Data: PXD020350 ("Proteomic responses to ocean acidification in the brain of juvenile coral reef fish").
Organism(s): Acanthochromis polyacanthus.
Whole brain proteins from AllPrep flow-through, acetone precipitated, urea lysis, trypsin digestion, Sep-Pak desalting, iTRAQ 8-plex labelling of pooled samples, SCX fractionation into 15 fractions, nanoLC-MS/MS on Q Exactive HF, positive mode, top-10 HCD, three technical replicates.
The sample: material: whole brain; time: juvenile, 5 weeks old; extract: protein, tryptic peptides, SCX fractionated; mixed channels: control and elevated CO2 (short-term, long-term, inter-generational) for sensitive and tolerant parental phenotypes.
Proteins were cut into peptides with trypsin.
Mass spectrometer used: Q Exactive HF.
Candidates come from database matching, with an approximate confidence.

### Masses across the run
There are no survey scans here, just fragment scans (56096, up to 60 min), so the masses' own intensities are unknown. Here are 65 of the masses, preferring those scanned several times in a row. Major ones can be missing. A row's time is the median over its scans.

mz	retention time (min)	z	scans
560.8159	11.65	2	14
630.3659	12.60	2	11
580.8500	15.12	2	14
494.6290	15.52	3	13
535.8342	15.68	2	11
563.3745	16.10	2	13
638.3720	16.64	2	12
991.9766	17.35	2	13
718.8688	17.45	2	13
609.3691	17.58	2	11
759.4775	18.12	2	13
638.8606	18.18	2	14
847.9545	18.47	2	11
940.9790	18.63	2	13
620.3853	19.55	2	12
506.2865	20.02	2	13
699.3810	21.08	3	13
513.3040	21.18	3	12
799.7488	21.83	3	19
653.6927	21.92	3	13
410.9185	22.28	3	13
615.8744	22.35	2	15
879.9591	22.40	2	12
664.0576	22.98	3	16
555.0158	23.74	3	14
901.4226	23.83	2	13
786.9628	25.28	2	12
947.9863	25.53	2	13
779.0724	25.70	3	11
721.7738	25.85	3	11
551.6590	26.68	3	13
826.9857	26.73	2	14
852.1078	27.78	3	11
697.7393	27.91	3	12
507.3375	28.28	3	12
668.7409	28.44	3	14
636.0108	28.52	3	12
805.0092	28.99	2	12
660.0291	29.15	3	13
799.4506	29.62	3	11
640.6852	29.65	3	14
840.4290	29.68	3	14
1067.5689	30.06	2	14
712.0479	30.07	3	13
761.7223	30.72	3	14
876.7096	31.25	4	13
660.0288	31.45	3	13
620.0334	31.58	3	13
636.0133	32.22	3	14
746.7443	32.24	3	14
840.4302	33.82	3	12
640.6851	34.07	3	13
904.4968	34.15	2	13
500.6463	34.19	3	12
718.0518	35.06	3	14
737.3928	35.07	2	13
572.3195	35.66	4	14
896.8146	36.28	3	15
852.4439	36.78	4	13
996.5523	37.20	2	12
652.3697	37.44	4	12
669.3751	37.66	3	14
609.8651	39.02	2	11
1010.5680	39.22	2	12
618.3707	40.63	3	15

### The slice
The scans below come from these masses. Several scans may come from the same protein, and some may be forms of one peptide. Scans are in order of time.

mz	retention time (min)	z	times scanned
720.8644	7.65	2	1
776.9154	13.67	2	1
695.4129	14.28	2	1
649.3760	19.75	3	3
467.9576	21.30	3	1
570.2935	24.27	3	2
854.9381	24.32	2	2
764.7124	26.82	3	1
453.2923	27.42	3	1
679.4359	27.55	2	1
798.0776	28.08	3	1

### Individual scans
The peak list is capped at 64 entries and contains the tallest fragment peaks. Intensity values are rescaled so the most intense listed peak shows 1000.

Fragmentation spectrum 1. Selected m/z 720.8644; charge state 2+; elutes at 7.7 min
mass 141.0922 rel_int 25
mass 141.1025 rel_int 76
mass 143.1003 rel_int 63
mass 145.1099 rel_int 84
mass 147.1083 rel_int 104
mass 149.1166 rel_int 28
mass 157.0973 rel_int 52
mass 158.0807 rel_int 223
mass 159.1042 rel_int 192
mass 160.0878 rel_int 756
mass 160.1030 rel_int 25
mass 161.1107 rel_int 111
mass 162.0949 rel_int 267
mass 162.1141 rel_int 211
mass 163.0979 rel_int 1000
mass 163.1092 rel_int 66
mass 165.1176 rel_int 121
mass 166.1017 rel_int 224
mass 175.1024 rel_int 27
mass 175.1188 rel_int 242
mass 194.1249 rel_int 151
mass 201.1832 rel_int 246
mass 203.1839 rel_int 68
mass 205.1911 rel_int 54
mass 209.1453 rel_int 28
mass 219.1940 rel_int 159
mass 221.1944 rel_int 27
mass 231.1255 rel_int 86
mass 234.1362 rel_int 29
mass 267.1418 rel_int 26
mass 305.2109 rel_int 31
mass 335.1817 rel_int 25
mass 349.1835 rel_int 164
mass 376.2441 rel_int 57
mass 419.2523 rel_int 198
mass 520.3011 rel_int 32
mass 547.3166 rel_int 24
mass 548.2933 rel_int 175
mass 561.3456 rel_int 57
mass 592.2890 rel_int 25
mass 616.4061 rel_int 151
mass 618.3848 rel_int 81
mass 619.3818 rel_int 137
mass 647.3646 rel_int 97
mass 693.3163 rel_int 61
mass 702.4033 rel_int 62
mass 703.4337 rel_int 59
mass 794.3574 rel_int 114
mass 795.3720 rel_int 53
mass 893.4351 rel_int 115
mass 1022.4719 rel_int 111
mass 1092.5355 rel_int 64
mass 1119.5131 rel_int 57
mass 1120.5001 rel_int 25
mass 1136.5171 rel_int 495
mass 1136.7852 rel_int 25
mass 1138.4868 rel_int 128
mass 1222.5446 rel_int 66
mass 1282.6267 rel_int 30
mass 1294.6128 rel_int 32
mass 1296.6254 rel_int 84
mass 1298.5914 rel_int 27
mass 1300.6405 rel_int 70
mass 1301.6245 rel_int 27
Top hit: [iTRAQ8plex]-NEVTSQESSR, probability 99%
From: Small G protein signaling modulator 1a (A0A3Q1G7M8)
Ion assignments: 175.1188 y1, 349.1835 y3, 693.3163 y6, 794.3574 y7, 893.4351 y8, 1022.4719 y9, 419.2523 b1, 548.2933 b2, 647.3646 b3, 1092.5355 b7, 520.3011 a2, 619.3818 a3, 305.2109 intact tag

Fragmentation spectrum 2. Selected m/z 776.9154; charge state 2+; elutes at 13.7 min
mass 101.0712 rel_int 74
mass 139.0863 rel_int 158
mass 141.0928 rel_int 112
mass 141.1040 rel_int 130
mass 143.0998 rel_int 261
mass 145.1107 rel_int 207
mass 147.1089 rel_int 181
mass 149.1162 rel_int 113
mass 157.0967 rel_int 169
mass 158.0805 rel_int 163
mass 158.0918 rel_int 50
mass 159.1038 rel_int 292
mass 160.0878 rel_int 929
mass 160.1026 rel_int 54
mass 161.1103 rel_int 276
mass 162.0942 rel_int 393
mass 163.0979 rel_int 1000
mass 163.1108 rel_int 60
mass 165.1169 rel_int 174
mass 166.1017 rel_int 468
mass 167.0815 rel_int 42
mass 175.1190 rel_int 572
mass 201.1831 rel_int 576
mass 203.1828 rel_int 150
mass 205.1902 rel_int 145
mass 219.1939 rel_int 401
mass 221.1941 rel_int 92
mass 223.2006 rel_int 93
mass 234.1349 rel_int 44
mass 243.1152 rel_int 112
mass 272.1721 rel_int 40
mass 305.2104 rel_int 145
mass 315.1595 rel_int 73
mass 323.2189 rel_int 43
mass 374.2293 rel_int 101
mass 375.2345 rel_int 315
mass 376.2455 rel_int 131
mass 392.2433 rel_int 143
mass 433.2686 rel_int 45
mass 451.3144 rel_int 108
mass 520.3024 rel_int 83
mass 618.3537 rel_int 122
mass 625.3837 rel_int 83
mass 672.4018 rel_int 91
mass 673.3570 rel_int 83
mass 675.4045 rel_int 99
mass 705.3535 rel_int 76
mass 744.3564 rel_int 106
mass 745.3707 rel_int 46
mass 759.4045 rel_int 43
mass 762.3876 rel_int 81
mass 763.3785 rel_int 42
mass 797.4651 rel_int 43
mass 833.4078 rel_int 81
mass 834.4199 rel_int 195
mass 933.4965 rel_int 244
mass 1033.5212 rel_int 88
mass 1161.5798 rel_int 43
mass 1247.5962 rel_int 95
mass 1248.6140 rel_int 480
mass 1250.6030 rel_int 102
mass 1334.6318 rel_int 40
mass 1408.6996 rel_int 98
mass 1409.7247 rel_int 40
Top hit: [iTRAQ8plex]-SQSLQSQDSLR, probability 99%
From: Small G protein signaling modulator 1a (A0A3Q1G7M8)
Ion assignments: 175.1190 y1, 375.2345 y3, 705.3535 y6, 833.4078 y7, 1033.5212 y9, 1161.5798 y10, 392.2433 b1, 520.3024 b2, 158.0918 y1-NH3, 101.0712 Q immonium, 305.2104 intact tag

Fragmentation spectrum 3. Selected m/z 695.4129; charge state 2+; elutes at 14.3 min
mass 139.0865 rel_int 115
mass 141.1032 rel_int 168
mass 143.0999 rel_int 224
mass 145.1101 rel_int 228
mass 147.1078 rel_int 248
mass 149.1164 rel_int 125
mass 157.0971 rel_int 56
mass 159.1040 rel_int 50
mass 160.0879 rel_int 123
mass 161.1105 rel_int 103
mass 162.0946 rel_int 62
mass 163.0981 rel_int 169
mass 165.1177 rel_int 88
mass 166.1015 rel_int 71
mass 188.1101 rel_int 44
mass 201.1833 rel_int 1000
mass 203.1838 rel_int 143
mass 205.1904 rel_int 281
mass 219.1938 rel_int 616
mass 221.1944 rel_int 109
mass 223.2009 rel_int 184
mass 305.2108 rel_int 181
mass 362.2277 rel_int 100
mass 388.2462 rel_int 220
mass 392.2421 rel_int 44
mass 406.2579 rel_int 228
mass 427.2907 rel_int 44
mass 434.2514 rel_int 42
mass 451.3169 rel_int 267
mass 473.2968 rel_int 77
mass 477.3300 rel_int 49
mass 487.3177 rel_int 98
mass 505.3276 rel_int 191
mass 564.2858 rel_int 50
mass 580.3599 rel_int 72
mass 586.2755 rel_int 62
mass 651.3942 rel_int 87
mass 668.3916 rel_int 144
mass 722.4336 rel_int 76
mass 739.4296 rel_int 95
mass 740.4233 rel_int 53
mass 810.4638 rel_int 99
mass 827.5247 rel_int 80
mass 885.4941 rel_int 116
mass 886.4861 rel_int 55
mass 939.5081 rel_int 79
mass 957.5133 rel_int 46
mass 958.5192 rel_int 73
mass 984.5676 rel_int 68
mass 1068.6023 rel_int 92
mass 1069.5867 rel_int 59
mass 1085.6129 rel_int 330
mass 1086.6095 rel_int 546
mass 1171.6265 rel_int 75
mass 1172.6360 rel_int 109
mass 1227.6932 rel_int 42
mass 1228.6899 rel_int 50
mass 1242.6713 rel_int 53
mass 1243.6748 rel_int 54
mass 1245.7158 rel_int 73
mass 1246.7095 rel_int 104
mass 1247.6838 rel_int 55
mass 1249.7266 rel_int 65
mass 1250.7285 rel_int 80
Top hit: [iTRAQ8plex]-TVYAAEK[iTRAQ8plex], probability 99%
From: Cysteine and glycine-rich protein 1 (A0A3Q1HP55)
Ion assignments: 451.3169 y1, 580.3599 y2, 651.3942 y3, 722.4336 y4, 885.4941 y5, 984.5676 y6, 406.2579 b1, 505.3276 b2, 668.3916 b3, 739.4296 b4, 810.4638 b5, 939.5081 b6, 434.2514 y5-H2O 2+, 487.3177 b2-H2O, 477.3300 a2, 305.2108 intact tag

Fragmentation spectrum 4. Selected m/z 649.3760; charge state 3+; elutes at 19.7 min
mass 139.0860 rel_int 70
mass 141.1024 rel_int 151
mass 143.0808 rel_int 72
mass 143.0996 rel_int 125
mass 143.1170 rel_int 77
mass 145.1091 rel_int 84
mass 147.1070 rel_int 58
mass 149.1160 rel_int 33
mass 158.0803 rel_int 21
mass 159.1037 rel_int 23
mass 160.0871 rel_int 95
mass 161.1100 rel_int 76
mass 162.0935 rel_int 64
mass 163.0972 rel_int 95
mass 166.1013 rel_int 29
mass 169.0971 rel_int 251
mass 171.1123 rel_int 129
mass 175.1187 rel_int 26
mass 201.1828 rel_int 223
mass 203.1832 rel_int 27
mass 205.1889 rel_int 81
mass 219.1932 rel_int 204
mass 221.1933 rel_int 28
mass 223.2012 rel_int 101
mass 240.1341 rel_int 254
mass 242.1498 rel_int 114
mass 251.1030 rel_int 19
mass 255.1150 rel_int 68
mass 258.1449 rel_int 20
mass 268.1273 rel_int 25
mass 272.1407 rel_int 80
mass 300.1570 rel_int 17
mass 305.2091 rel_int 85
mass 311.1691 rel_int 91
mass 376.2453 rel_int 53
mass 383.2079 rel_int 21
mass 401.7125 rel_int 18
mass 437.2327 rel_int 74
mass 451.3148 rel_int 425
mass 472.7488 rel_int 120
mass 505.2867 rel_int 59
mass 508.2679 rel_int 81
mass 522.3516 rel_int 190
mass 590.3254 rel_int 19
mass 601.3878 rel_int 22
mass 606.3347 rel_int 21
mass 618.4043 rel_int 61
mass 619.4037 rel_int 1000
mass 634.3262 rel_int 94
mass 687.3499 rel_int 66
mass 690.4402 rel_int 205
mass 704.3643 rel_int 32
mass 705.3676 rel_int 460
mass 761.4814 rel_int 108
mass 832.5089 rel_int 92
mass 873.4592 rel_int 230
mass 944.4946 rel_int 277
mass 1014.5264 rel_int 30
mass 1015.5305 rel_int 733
Top hit: no peptide assigned

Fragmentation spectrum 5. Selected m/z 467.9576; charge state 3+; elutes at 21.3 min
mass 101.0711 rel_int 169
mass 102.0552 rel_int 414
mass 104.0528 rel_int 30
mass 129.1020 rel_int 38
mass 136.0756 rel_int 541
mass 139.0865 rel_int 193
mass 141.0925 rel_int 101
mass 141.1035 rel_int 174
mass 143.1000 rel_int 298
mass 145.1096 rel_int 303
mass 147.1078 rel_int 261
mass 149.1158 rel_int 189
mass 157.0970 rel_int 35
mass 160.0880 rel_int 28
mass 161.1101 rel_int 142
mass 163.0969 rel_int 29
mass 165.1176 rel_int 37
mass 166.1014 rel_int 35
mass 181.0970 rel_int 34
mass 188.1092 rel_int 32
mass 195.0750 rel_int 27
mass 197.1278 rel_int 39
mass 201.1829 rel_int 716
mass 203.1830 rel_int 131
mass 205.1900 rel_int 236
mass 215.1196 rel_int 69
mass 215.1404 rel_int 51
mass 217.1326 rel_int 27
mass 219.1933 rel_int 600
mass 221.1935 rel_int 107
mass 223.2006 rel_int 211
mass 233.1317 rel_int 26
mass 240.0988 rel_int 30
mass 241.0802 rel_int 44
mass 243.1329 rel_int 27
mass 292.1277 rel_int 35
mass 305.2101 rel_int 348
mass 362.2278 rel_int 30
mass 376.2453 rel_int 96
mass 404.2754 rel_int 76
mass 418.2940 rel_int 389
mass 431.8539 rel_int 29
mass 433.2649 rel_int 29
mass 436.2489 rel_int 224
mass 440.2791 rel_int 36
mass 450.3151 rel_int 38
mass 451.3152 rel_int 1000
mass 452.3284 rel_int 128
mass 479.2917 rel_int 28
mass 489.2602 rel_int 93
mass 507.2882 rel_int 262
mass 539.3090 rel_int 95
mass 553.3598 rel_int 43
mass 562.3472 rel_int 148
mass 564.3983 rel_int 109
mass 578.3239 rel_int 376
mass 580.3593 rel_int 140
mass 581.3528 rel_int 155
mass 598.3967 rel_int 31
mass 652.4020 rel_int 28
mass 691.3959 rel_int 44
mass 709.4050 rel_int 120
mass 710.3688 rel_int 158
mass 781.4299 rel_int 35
Top hit: [iTRAQ8plex]-AYLGELK[iTRAQ8plex], probability 70%; alternatively [iTRAQ8plex]-IYGALEK[iTRAQ8plex], probability 10%; alternatively [iTRAQ8plex]-AYLEAVK[iTRAQ8plex], probability 5%
Another sequence also explains some of the peaks.
From: DNA-dependent protein kinase catalytic subunit (A0A3Q1ES12), if the peptide is right
Ion assignments, taking the likeliest candidate: 451.3152 y1, 564.3983 y2, 376.2453 b1, 539.3090 b2, 652.4020 b3, 709.4050 b4, 691.3959 b4-H2O, 102.0552 E immonium, 136.0756 Y immonium, 305.2101 intact tag

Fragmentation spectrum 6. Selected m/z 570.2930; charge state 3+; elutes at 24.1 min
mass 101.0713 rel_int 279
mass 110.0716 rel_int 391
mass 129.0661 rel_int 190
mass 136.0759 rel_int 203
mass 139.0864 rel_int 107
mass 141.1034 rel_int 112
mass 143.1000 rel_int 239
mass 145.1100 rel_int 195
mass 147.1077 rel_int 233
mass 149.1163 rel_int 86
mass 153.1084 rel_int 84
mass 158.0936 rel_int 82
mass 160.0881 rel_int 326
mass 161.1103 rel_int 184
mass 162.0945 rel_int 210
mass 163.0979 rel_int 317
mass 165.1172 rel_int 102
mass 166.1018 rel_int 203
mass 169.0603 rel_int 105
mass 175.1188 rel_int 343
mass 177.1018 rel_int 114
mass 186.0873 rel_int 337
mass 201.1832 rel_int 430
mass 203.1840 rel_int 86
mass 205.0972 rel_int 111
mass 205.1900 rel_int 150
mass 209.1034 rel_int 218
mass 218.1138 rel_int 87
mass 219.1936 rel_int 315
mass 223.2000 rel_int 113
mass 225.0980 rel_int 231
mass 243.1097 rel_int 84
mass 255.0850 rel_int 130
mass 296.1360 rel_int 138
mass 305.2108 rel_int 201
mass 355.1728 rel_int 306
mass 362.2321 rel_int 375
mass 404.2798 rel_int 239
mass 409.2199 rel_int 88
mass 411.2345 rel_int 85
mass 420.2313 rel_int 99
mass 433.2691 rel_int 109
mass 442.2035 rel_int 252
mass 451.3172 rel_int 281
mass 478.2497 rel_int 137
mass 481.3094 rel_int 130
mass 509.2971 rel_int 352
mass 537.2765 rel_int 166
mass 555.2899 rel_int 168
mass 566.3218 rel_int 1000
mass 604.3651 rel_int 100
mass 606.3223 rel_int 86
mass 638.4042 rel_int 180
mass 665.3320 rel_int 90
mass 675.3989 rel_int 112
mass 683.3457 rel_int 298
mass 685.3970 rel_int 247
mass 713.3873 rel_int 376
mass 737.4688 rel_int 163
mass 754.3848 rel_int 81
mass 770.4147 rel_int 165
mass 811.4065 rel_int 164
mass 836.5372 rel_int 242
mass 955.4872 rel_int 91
Top hit: [iTRAQ8plex]-GFGFGQGAGALSHAQ, probability 99%
From: Cysteine and glycine-rich protein 1 (A0A3Q1HP55)
Ion assignments: 218.1138 y2, 355.1728 y3, 442.2035 y4, 555.2899 y5, 683.3457 y7, 754.3848 y8, 811.4065 y9, 362.2321 b1, 509.2971 b2, 566.3218 b3, 713.3873 b4, 770.4147 b5, 955.4872 b7, 129.0661 y1-H2O, 537.2765 y5-H2O, 665.3320 y7-H2O, 481.3094 a2, 685.3970 a4, 186.0873 int. GAG, 243.1097 int. GQG, 296.1360 int. SHA, 409.2199 int. ALSH, 101.0713 Q immonium, 110.0716 H immonium, 305.2108 intact tag

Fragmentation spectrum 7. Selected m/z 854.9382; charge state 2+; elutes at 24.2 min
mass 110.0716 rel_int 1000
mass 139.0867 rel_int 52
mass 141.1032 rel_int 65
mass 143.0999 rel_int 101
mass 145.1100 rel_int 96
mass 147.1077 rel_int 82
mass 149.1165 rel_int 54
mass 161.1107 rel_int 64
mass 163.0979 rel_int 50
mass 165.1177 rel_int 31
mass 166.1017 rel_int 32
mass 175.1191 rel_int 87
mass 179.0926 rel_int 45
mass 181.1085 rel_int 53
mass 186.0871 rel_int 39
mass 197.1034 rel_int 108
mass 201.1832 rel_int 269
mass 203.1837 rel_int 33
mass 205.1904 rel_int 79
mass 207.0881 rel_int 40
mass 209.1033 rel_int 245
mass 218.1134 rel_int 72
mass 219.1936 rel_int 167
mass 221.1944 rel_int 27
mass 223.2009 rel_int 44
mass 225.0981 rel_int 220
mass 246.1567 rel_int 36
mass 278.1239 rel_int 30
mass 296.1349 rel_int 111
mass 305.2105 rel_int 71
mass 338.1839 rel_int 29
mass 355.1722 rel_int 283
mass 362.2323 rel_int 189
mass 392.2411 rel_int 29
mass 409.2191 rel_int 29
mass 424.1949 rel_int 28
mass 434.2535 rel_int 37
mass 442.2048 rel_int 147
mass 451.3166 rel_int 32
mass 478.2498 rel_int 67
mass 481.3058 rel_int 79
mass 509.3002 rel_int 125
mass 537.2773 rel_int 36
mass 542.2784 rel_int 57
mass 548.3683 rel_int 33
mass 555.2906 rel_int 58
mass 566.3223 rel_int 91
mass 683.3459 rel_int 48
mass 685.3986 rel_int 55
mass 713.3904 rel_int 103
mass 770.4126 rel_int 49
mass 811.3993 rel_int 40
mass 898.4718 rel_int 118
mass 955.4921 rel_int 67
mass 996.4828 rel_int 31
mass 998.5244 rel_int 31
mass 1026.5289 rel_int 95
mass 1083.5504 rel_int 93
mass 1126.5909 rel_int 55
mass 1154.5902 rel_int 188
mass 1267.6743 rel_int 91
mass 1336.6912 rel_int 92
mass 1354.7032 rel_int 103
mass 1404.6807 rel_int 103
Same neutral mass as scan 6, at another charge and at about the same time. The peaks in common include scan 6's b5, b7, y2, y3, y4, y5, y7 and y9.
Top hit: [iTRAQ8plex]-GFGFGQGAGALSHAQ, probability 99%
From: Cysteine and glycine-rich protein 1 (A0A3Q1HP55)
Ion assignments: 218.1134 y2, 355.1722 y3, 442.2048 y4, 555.2906 y5, 683.3459 y7, 811.3993 y9, 996.4828 y11, 362.2323 b1, 509.3002 b2, 566.3223 b3, 713.3904 b4, 770.4126 b5, 898.4718 b6, 955.4921 b7, 1026.5289 b8, 1083.5504 b9, 1154.5902 b10, 1267.6743 b11, 1354.7032 b12, 424.1949 y4-H2O, 537.2773 y5-H2O, 1336.6912 b12-H2O, 481.3058 a2, 685.3986 a4, 1126.5909 a10, 181.1085 int. HA-CO, 186.0871 int. GQ, 197.1034 int. SH-CO, 207.0881 int. SH-H2O, 209.1033 int. HA, 225.0981 int. SH, 278.1239 int. SHA-H2O, 296.1349 int. SHA, 338.1839 int. LSH, 409.2191 int. ALSH, 110.0716 H immonium, 305.2105 intact tag

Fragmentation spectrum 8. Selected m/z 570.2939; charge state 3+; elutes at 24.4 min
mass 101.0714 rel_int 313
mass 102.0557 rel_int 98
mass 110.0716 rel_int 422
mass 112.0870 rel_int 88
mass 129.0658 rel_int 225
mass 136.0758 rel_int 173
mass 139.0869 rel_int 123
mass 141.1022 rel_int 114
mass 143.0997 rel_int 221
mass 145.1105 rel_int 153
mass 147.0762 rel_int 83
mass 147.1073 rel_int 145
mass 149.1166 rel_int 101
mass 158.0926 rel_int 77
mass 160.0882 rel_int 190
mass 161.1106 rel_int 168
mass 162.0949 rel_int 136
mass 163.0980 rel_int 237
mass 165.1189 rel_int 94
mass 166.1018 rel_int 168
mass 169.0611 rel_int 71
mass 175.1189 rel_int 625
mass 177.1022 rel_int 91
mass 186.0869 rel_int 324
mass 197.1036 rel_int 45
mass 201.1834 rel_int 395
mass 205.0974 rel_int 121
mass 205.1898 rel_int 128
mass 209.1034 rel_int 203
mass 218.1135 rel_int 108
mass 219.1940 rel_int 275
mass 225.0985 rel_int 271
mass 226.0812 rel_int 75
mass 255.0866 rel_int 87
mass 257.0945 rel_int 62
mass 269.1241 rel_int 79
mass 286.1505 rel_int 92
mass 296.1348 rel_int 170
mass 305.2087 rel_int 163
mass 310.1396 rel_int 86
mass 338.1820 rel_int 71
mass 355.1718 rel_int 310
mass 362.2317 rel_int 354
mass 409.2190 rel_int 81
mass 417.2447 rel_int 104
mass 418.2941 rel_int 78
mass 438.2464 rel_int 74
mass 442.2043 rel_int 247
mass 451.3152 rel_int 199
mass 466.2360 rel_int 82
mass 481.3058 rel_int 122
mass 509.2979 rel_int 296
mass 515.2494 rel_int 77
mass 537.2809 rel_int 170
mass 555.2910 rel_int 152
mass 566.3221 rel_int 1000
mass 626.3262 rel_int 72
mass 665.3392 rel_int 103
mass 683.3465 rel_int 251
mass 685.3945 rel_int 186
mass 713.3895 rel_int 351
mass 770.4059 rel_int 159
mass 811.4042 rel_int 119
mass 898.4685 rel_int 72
Same neutral mass as scan 7, in a different charge state and at about the same time. Shared peaks include that scan's b5, b6, y2, y3, y4, y5, y7 and y9.
Top hit: [iTRAQ8plex]-GFGFGQGAGALSHAQ, probability 99%
From: Cysteine and glycine-rich protein 1 (A0A3Q1HP55)
Ion assignments: 147.0762 y1, 218.1135 y2, 355.1718 y3, 442.2043 y4, 555.2910 y5, 626.3262 y6, 683.3465 y7, 811.4042 y9, 362.2317 b1, 509.2979 b2, 566.3221 b3, 713.3895 b4, 770.4059 b5, 898.4685 b6, 129.0658 y1-H2O, 537.2809 y5-H2O, 665.3392 y7-H2O, 481.3058 a2, 685.3945 a4, 186.0869 int. GAG, 296.1348 int. SHA, 338.1820 int. LSH, 409.2190 int. ALSH, 101.0714 Q immonium, 110.0716 H immonium

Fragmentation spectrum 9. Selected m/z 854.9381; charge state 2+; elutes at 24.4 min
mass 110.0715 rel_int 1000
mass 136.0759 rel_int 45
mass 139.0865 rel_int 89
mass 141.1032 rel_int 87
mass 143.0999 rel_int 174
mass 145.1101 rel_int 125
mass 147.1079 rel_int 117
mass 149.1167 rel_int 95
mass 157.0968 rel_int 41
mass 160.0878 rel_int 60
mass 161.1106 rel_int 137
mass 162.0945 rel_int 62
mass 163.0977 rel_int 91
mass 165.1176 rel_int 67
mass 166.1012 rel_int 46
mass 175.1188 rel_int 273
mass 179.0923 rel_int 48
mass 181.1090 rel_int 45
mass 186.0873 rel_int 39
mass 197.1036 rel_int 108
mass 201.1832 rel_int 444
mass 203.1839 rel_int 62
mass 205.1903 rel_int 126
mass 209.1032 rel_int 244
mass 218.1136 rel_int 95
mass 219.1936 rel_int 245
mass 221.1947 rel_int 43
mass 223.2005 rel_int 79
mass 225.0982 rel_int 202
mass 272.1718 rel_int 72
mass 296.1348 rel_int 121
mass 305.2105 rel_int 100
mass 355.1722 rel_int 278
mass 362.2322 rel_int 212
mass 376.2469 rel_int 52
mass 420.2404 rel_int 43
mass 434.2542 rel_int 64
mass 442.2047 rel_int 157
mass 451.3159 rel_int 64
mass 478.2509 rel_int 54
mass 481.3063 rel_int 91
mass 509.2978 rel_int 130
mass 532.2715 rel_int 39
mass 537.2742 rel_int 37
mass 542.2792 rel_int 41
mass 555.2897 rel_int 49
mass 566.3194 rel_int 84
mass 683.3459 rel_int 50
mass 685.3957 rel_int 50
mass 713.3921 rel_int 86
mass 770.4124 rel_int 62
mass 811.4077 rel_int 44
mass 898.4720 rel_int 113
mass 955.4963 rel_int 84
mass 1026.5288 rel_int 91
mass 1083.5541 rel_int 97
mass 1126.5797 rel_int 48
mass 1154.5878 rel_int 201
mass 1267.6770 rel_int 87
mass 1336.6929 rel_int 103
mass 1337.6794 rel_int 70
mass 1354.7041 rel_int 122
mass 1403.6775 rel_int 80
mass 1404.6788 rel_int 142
Same precursor as scan 7 and at about the same time. The peaks in common include that scan's b11, b12, y2, y3, y4, y5, y7 and y9.
Top hit: [iTRAQ8plex]-GFGFGQGAGALSHAQ, probability 99%
From: Cysteine and glycine-rich protein 1 (A0A3Q1HP55)
Ion assignments: 218.1136 y2, 355.1722 y3, 442.2047 y4, 555.2897 y5, 683.3459 y7, 811.4077 y9, 362.2322 b1, 509.2978 b2, 566.3194 b3, 713.3921 b4, 770.4124 b5, 898.4720 b6, 955.4963 b7, 1026.5288 b8, 1083.5541 b9, 1154.5878 b10, 1267.6770 b11, 1354.7041 b12, 537.2742 y5-H2O, 1336.6929 b12-H2O, 1337.6794 b12-NH3, 481.3063 a2, 685.3957 a4, 181.1090 int. HA-CO, 186.0873 int. GQ, 197.1036 int. SH-CO, 209.1032 int. HA, 225.0982 int. SH, 296.1348 int. SHA, 110.0715 H immonium, 305.2105 intact tag

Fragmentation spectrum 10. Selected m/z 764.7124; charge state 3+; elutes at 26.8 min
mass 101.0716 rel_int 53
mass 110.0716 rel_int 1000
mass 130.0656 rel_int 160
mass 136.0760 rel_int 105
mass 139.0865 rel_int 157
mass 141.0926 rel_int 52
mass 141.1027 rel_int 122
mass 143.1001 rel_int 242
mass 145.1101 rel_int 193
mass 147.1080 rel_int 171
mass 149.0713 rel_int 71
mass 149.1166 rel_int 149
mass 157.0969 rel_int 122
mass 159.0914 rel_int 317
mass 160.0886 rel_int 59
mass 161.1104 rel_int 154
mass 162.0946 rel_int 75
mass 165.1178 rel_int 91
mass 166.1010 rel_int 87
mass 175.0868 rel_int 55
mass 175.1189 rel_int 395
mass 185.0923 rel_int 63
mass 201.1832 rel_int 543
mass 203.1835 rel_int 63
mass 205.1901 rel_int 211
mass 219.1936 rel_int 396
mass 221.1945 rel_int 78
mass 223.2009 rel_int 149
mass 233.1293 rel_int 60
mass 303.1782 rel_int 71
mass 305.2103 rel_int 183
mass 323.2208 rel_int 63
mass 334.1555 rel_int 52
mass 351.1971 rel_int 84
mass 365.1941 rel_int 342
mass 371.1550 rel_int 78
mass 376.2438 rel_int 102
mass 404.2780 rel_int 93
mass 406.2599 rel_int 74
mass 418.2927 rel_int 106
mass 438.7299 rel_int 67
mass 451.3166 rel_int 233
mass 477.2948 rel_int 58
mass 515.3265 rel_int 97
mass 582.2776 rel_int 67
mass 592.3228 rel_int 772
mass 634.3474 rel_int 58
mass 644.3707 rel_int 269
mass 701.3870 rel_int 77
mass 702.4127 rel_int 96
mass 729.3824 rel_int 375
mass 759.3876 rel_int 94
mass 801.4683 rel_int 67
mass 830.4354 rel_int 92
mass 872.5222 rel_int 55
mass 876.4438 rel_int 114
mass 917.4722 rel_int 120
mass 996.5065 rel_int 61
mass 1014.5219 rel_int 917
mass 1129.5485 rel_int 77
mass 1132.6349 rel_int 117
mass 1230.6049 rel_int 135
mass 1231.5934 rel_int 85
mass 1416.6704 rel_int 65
Top hit: [iTRAQ8plex]-TADHFWTDPSADELVQR, probability 99%
From: Small G protein signaling modulator 1a (A0A3Q1G7M8)
Ion assignments: 175.1189 y1, 303.1782 y2, 515.3265 y4, 644.3707 y5, 830.4354 y7, 917.4722 y8, 1014.5219 y9, 1129.5485 y10, 1230.6049 y11, 1416.6704 y12, 406.2599 b1, 477.2948 b2, 592.3228 b3, 729.3824 b4, 365.1941 b4 2+, 876.4438 b5, 438.7299 b5 2+, 996.5065 y9-H2O, 701.3870 a4, 157.0969 int. PS-CO, 185.0923 int. PS, 334.1555 int. FW, 371.1550 int. DPSA, 101.0716 Q immonium, 110.0716 H immonium, 159.0914 W immonium, 305.2103 intact tag

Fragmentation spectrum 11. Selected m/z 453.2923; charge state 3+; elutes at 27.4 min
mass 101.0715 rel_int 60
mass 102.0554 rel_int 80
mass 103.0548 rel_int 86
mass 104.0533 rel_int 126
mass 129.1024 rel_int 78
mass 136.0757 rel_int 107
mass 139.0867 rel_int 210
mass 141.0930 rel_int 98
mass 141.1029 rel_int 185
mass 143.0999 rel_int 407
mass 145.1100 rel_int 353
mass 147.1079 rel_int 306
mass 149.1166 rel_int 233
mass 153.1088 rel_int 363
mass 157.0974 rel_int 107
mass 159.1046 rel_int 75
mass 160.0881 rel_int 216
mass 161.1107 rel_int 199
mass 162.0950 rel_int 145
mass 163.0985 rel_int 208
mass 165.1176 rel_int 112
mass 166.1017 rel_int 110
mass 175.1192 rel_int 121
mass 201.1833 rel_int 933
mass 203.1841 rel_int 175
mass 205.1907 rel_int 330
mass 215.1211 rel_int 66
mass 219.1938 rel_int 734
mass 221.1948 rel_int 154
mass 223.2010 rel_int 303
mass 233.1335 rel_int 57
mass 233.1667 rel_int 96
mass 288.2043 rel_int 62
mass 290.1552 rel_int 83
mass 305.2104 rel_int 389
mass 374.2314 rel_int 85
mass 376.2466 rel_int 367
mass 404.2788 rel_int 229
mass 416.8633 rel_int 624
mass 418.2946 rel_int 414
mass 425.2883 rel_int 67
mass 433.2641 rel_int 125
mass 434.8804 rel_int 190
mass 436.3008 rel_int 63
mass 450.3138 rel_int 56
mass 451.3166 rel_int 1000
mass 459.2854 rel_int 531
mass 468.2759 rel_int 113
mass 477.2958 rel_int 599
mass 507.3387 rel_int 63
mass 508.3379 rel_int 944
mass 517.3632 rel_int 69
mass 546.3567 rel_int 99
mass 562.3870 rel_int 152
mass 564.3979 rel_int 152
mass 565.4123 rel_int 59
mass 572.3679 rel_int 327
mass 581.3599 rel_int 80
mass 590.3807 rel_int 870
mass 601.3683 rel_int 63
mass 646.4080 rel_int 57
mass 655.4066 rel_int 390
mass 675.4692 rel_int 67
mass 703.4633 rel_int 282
Top hit: [iTRAQ8plex]-ATLLFGK[iTRAQ8plex], probability 99%
From: Small G protein signaling modulator 1a (A0A3Q1G7M8)
Ion assignments: 451.3166 y1, 508.3379 y2, 655.4066 y3, 376.2466 b1, 477.2958 b2, 590.3807 b3, 703.4633 b4, 459.2854 b2-H2O, 572.3679 b3-H2O, 562.3870 a3, 675.4692 a4, 305.2104 intact tag

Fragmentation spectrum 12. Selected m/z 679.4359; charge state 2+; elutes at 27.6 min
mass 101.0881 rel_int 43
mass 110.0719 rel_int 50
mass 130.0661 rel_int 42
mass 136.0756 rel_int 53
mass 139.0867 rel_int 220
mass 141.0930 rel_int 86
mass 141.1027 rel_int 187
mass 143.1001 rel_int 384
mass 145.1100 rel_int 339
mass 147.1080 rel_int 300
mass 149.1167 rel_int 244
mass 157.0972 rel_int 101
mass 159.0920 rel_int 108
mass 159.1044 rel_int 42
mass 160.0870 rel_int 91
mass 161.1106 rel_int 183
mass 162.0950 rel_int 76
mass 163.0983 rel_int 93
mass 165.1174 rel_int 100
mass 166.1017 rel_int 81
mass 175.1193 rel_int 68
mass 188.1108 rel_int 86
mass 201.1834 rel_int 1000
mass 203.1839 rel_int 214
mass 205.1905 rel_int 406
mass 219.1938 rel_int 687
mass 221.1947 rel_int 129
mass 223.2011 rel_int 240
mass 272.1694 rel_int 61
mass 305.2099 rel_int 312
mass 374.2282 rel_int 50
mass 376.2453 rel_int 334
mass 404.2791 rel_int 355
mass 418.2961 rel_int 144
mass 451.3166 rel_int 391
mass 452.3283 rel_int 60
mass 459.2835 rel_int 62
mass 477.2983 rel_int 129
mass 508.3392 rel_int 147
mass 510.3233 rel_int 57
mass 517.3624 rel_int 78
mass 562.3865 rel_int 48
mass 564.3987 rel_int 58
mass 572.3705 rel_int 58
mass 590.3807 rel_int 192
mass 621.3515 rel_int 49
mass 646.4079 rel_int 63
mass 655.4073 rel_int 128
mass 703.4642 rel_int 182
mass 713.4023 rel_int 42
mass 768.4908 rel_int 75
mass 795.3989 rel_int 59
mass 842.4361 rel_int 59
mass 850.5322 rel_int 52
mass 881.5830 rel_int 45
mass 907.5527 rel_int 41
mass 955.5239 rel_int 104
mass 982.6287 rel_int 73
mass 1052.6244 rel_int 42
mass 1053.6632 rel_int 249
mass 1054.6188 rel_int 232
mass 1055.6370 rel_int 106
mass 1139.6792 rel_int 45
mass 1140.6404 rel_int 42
Same neutral mass as scan 11, at another charge and at about the same time. The peaks in common include scan 11's b1, b2, b3, b4, y1, y2 and y3.
Top hit: [iTRAQ8plex]-ATLLFGK[iTRAQ8plex], probability 99%
From: Small G protein signaling modulator 1a (A0A3Q1G7M8)
Ion assignments: 451.3166 y1, 508.3392 y2, 655.4073 y3, 768.4908 y4, 881.5830 y5, 982.6287 y6, 376.2453 b1, 477.2983 b2, 590.3807 b3, 703.4642 b4, 850.5322 b5, 907.5527 b6, 459.2835 b2-H2O, 572.3705 b3-H2O, 562.3865 a3, 305.2099 intact tag

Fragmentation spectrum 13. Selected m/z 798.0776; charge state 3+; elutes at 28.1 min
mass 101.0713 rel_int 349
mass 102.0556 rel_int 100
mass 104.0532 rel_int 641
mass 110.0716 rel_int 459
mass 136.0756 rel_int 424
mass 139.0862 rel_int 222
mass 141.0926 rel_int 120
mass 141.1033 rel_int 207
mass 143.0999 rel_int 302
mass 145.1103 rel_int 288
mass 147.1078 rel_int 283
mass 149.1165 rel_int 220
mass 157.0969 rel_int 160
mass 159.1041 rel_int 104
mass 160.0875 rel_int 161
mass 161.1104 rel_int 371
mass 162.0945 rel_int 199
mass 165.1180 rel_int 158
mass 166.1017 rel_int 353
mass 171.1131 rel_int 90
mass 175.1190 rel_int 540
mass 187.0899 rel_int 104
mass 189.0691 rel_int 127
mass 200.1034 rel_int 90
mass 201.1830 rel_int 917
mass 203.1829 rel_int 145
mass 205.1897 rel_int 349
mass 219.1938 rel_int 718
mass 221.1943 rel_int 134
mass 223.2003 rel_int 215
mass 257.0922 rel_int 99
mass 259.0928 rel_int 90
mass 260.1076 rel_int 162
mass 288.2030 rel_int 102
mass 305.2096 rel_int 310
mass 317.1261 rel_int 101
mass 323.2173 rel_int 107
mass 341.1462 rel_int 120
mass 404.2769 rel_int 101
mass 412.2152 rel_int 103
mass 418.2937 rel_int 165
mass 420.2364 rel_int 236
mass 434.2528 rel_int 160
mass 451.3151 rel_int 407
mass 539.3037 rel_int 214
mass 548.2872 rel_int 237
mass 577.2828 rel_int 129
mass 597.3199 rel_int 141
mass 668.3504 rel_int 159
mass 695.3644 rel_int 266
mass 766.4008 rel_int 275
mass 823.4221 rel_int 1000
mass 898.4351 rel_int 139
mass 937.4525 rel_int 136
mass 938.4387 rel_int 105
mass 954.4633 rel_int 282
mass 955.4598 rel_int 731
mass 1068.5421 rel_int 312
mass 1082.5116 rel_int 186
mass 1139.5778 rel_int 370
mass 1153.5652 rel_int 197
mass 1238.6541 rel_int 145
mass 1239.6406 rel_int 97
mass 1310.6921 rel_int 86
Top hit: [iTRAQ8plex]-DGAFAGMQAVALGTEEHNIR as its M+1 isotope, probability 99%
From: DNA-dependent protein kinase catalytic subunit (A0A3Q1ES12)
Ion assignments: 175.1190 y1, 288.2030 y2, 539.3037 y4, 668.3504 y5, 898.4351 y7, 955.4598 y8, 1068.5421 y9, 1139.5778 y10, 1238.6541 y11, 420.2364 b1, 695.3644 b4, 766.4008 b5, 823.4221 b6, 954.4633 b7, 1082.5116 b8, 1153.5652 b9, 937.4525 y8-H2O, 938.4387 y8-NH3, 171.1131 int. AV, 189.0691 int. GM, 200.1034 int. QA, 259.0928 int. EE, 260.1076 int. MQ, 317.1261 int. GMQ, 101.0713 Q immonium, 102.0556 E immonium, 104.0532 M immonium, 110.0716 H immonium, 305.2096 intact tag

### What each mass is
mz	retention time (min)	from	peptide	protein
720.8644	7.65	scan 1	[iTRAQ8plex]-NEVTSQESSR	Small G protein signaling modulator 1a (A0A3Q1G7M8)
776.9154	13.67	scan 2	[iTRAQ8plex]-SQSLQSQDSLR	Small G protein signaling modulator 1a (A0A3Q1G7M8)
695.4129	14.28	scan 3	[iTRAQ8plex]-TVYAAEK[iTRAQ8plex]	Cysteine and glycine-rich protein 1 (A0A3Q1HP55)
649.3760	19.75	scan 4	unknown	-
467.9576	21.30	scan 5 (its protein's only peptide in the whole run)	[iTRAQ8plex]-AYLGELK[iTRAQ8plex] (uncertain)	DNA-dependent protein kinase catalytic subunit (A0A3Q1ES12), if the peptide is right (rests on one peptide)
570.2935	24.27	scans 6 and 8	[iTRAQ8plex]-GFGFGQGAGALSHAQ	Cysteine and glycine-rich protein 1 (A0A3Q1HP55)
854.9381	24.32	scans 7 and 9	[iTRAQ8plex]-GFGFGQGAGALSHAQ	Cysteine and glycine-rich protein 1 (A0A3Q1HP55)
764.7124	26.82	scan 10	[iTRAQ8plex]-TADHFWTDPSADELVQR	Small G protein signaling modulator 1a (A0A3Q1G7M8)
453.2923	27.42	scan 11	[iTRAQ8plex]-ATLLFGK[iTRAQ8plex]	Small G protein signaling modulator 1a (A0A3Q1G7M8)
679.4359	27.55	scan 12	[iTRAQ8plex]-ATLLFGK[iTRAQ8plex]	Small G protein signaling modulator 1a (A0A3Q1G7M8)
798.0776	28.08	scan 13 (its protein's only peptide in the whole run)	[iTRAQ8plex]-DGAFAGMQAVALGTEEHNIR as its M+1 isotope	DNA-dependent protein kinase catalytic subunit (A0A3Q1ES12) (rests on one peptide)

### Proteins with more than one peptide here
- Scans 1, 2, 10, 11 and 12: 4 peptides of Small G protein signaling modulator 1a (A0A3Q1G7M8). These scans cover residues 107-117, 191-207, 260-266 and 1008-1017 of its 1244 residues.
- Scans 3, 6, 7, 8 and 9: 2 peptides of Cysteine and glycine-rich protein 1 (A0A3Q1HP55). These scans cover residues 124-130 and 178-192 of its 192 residues.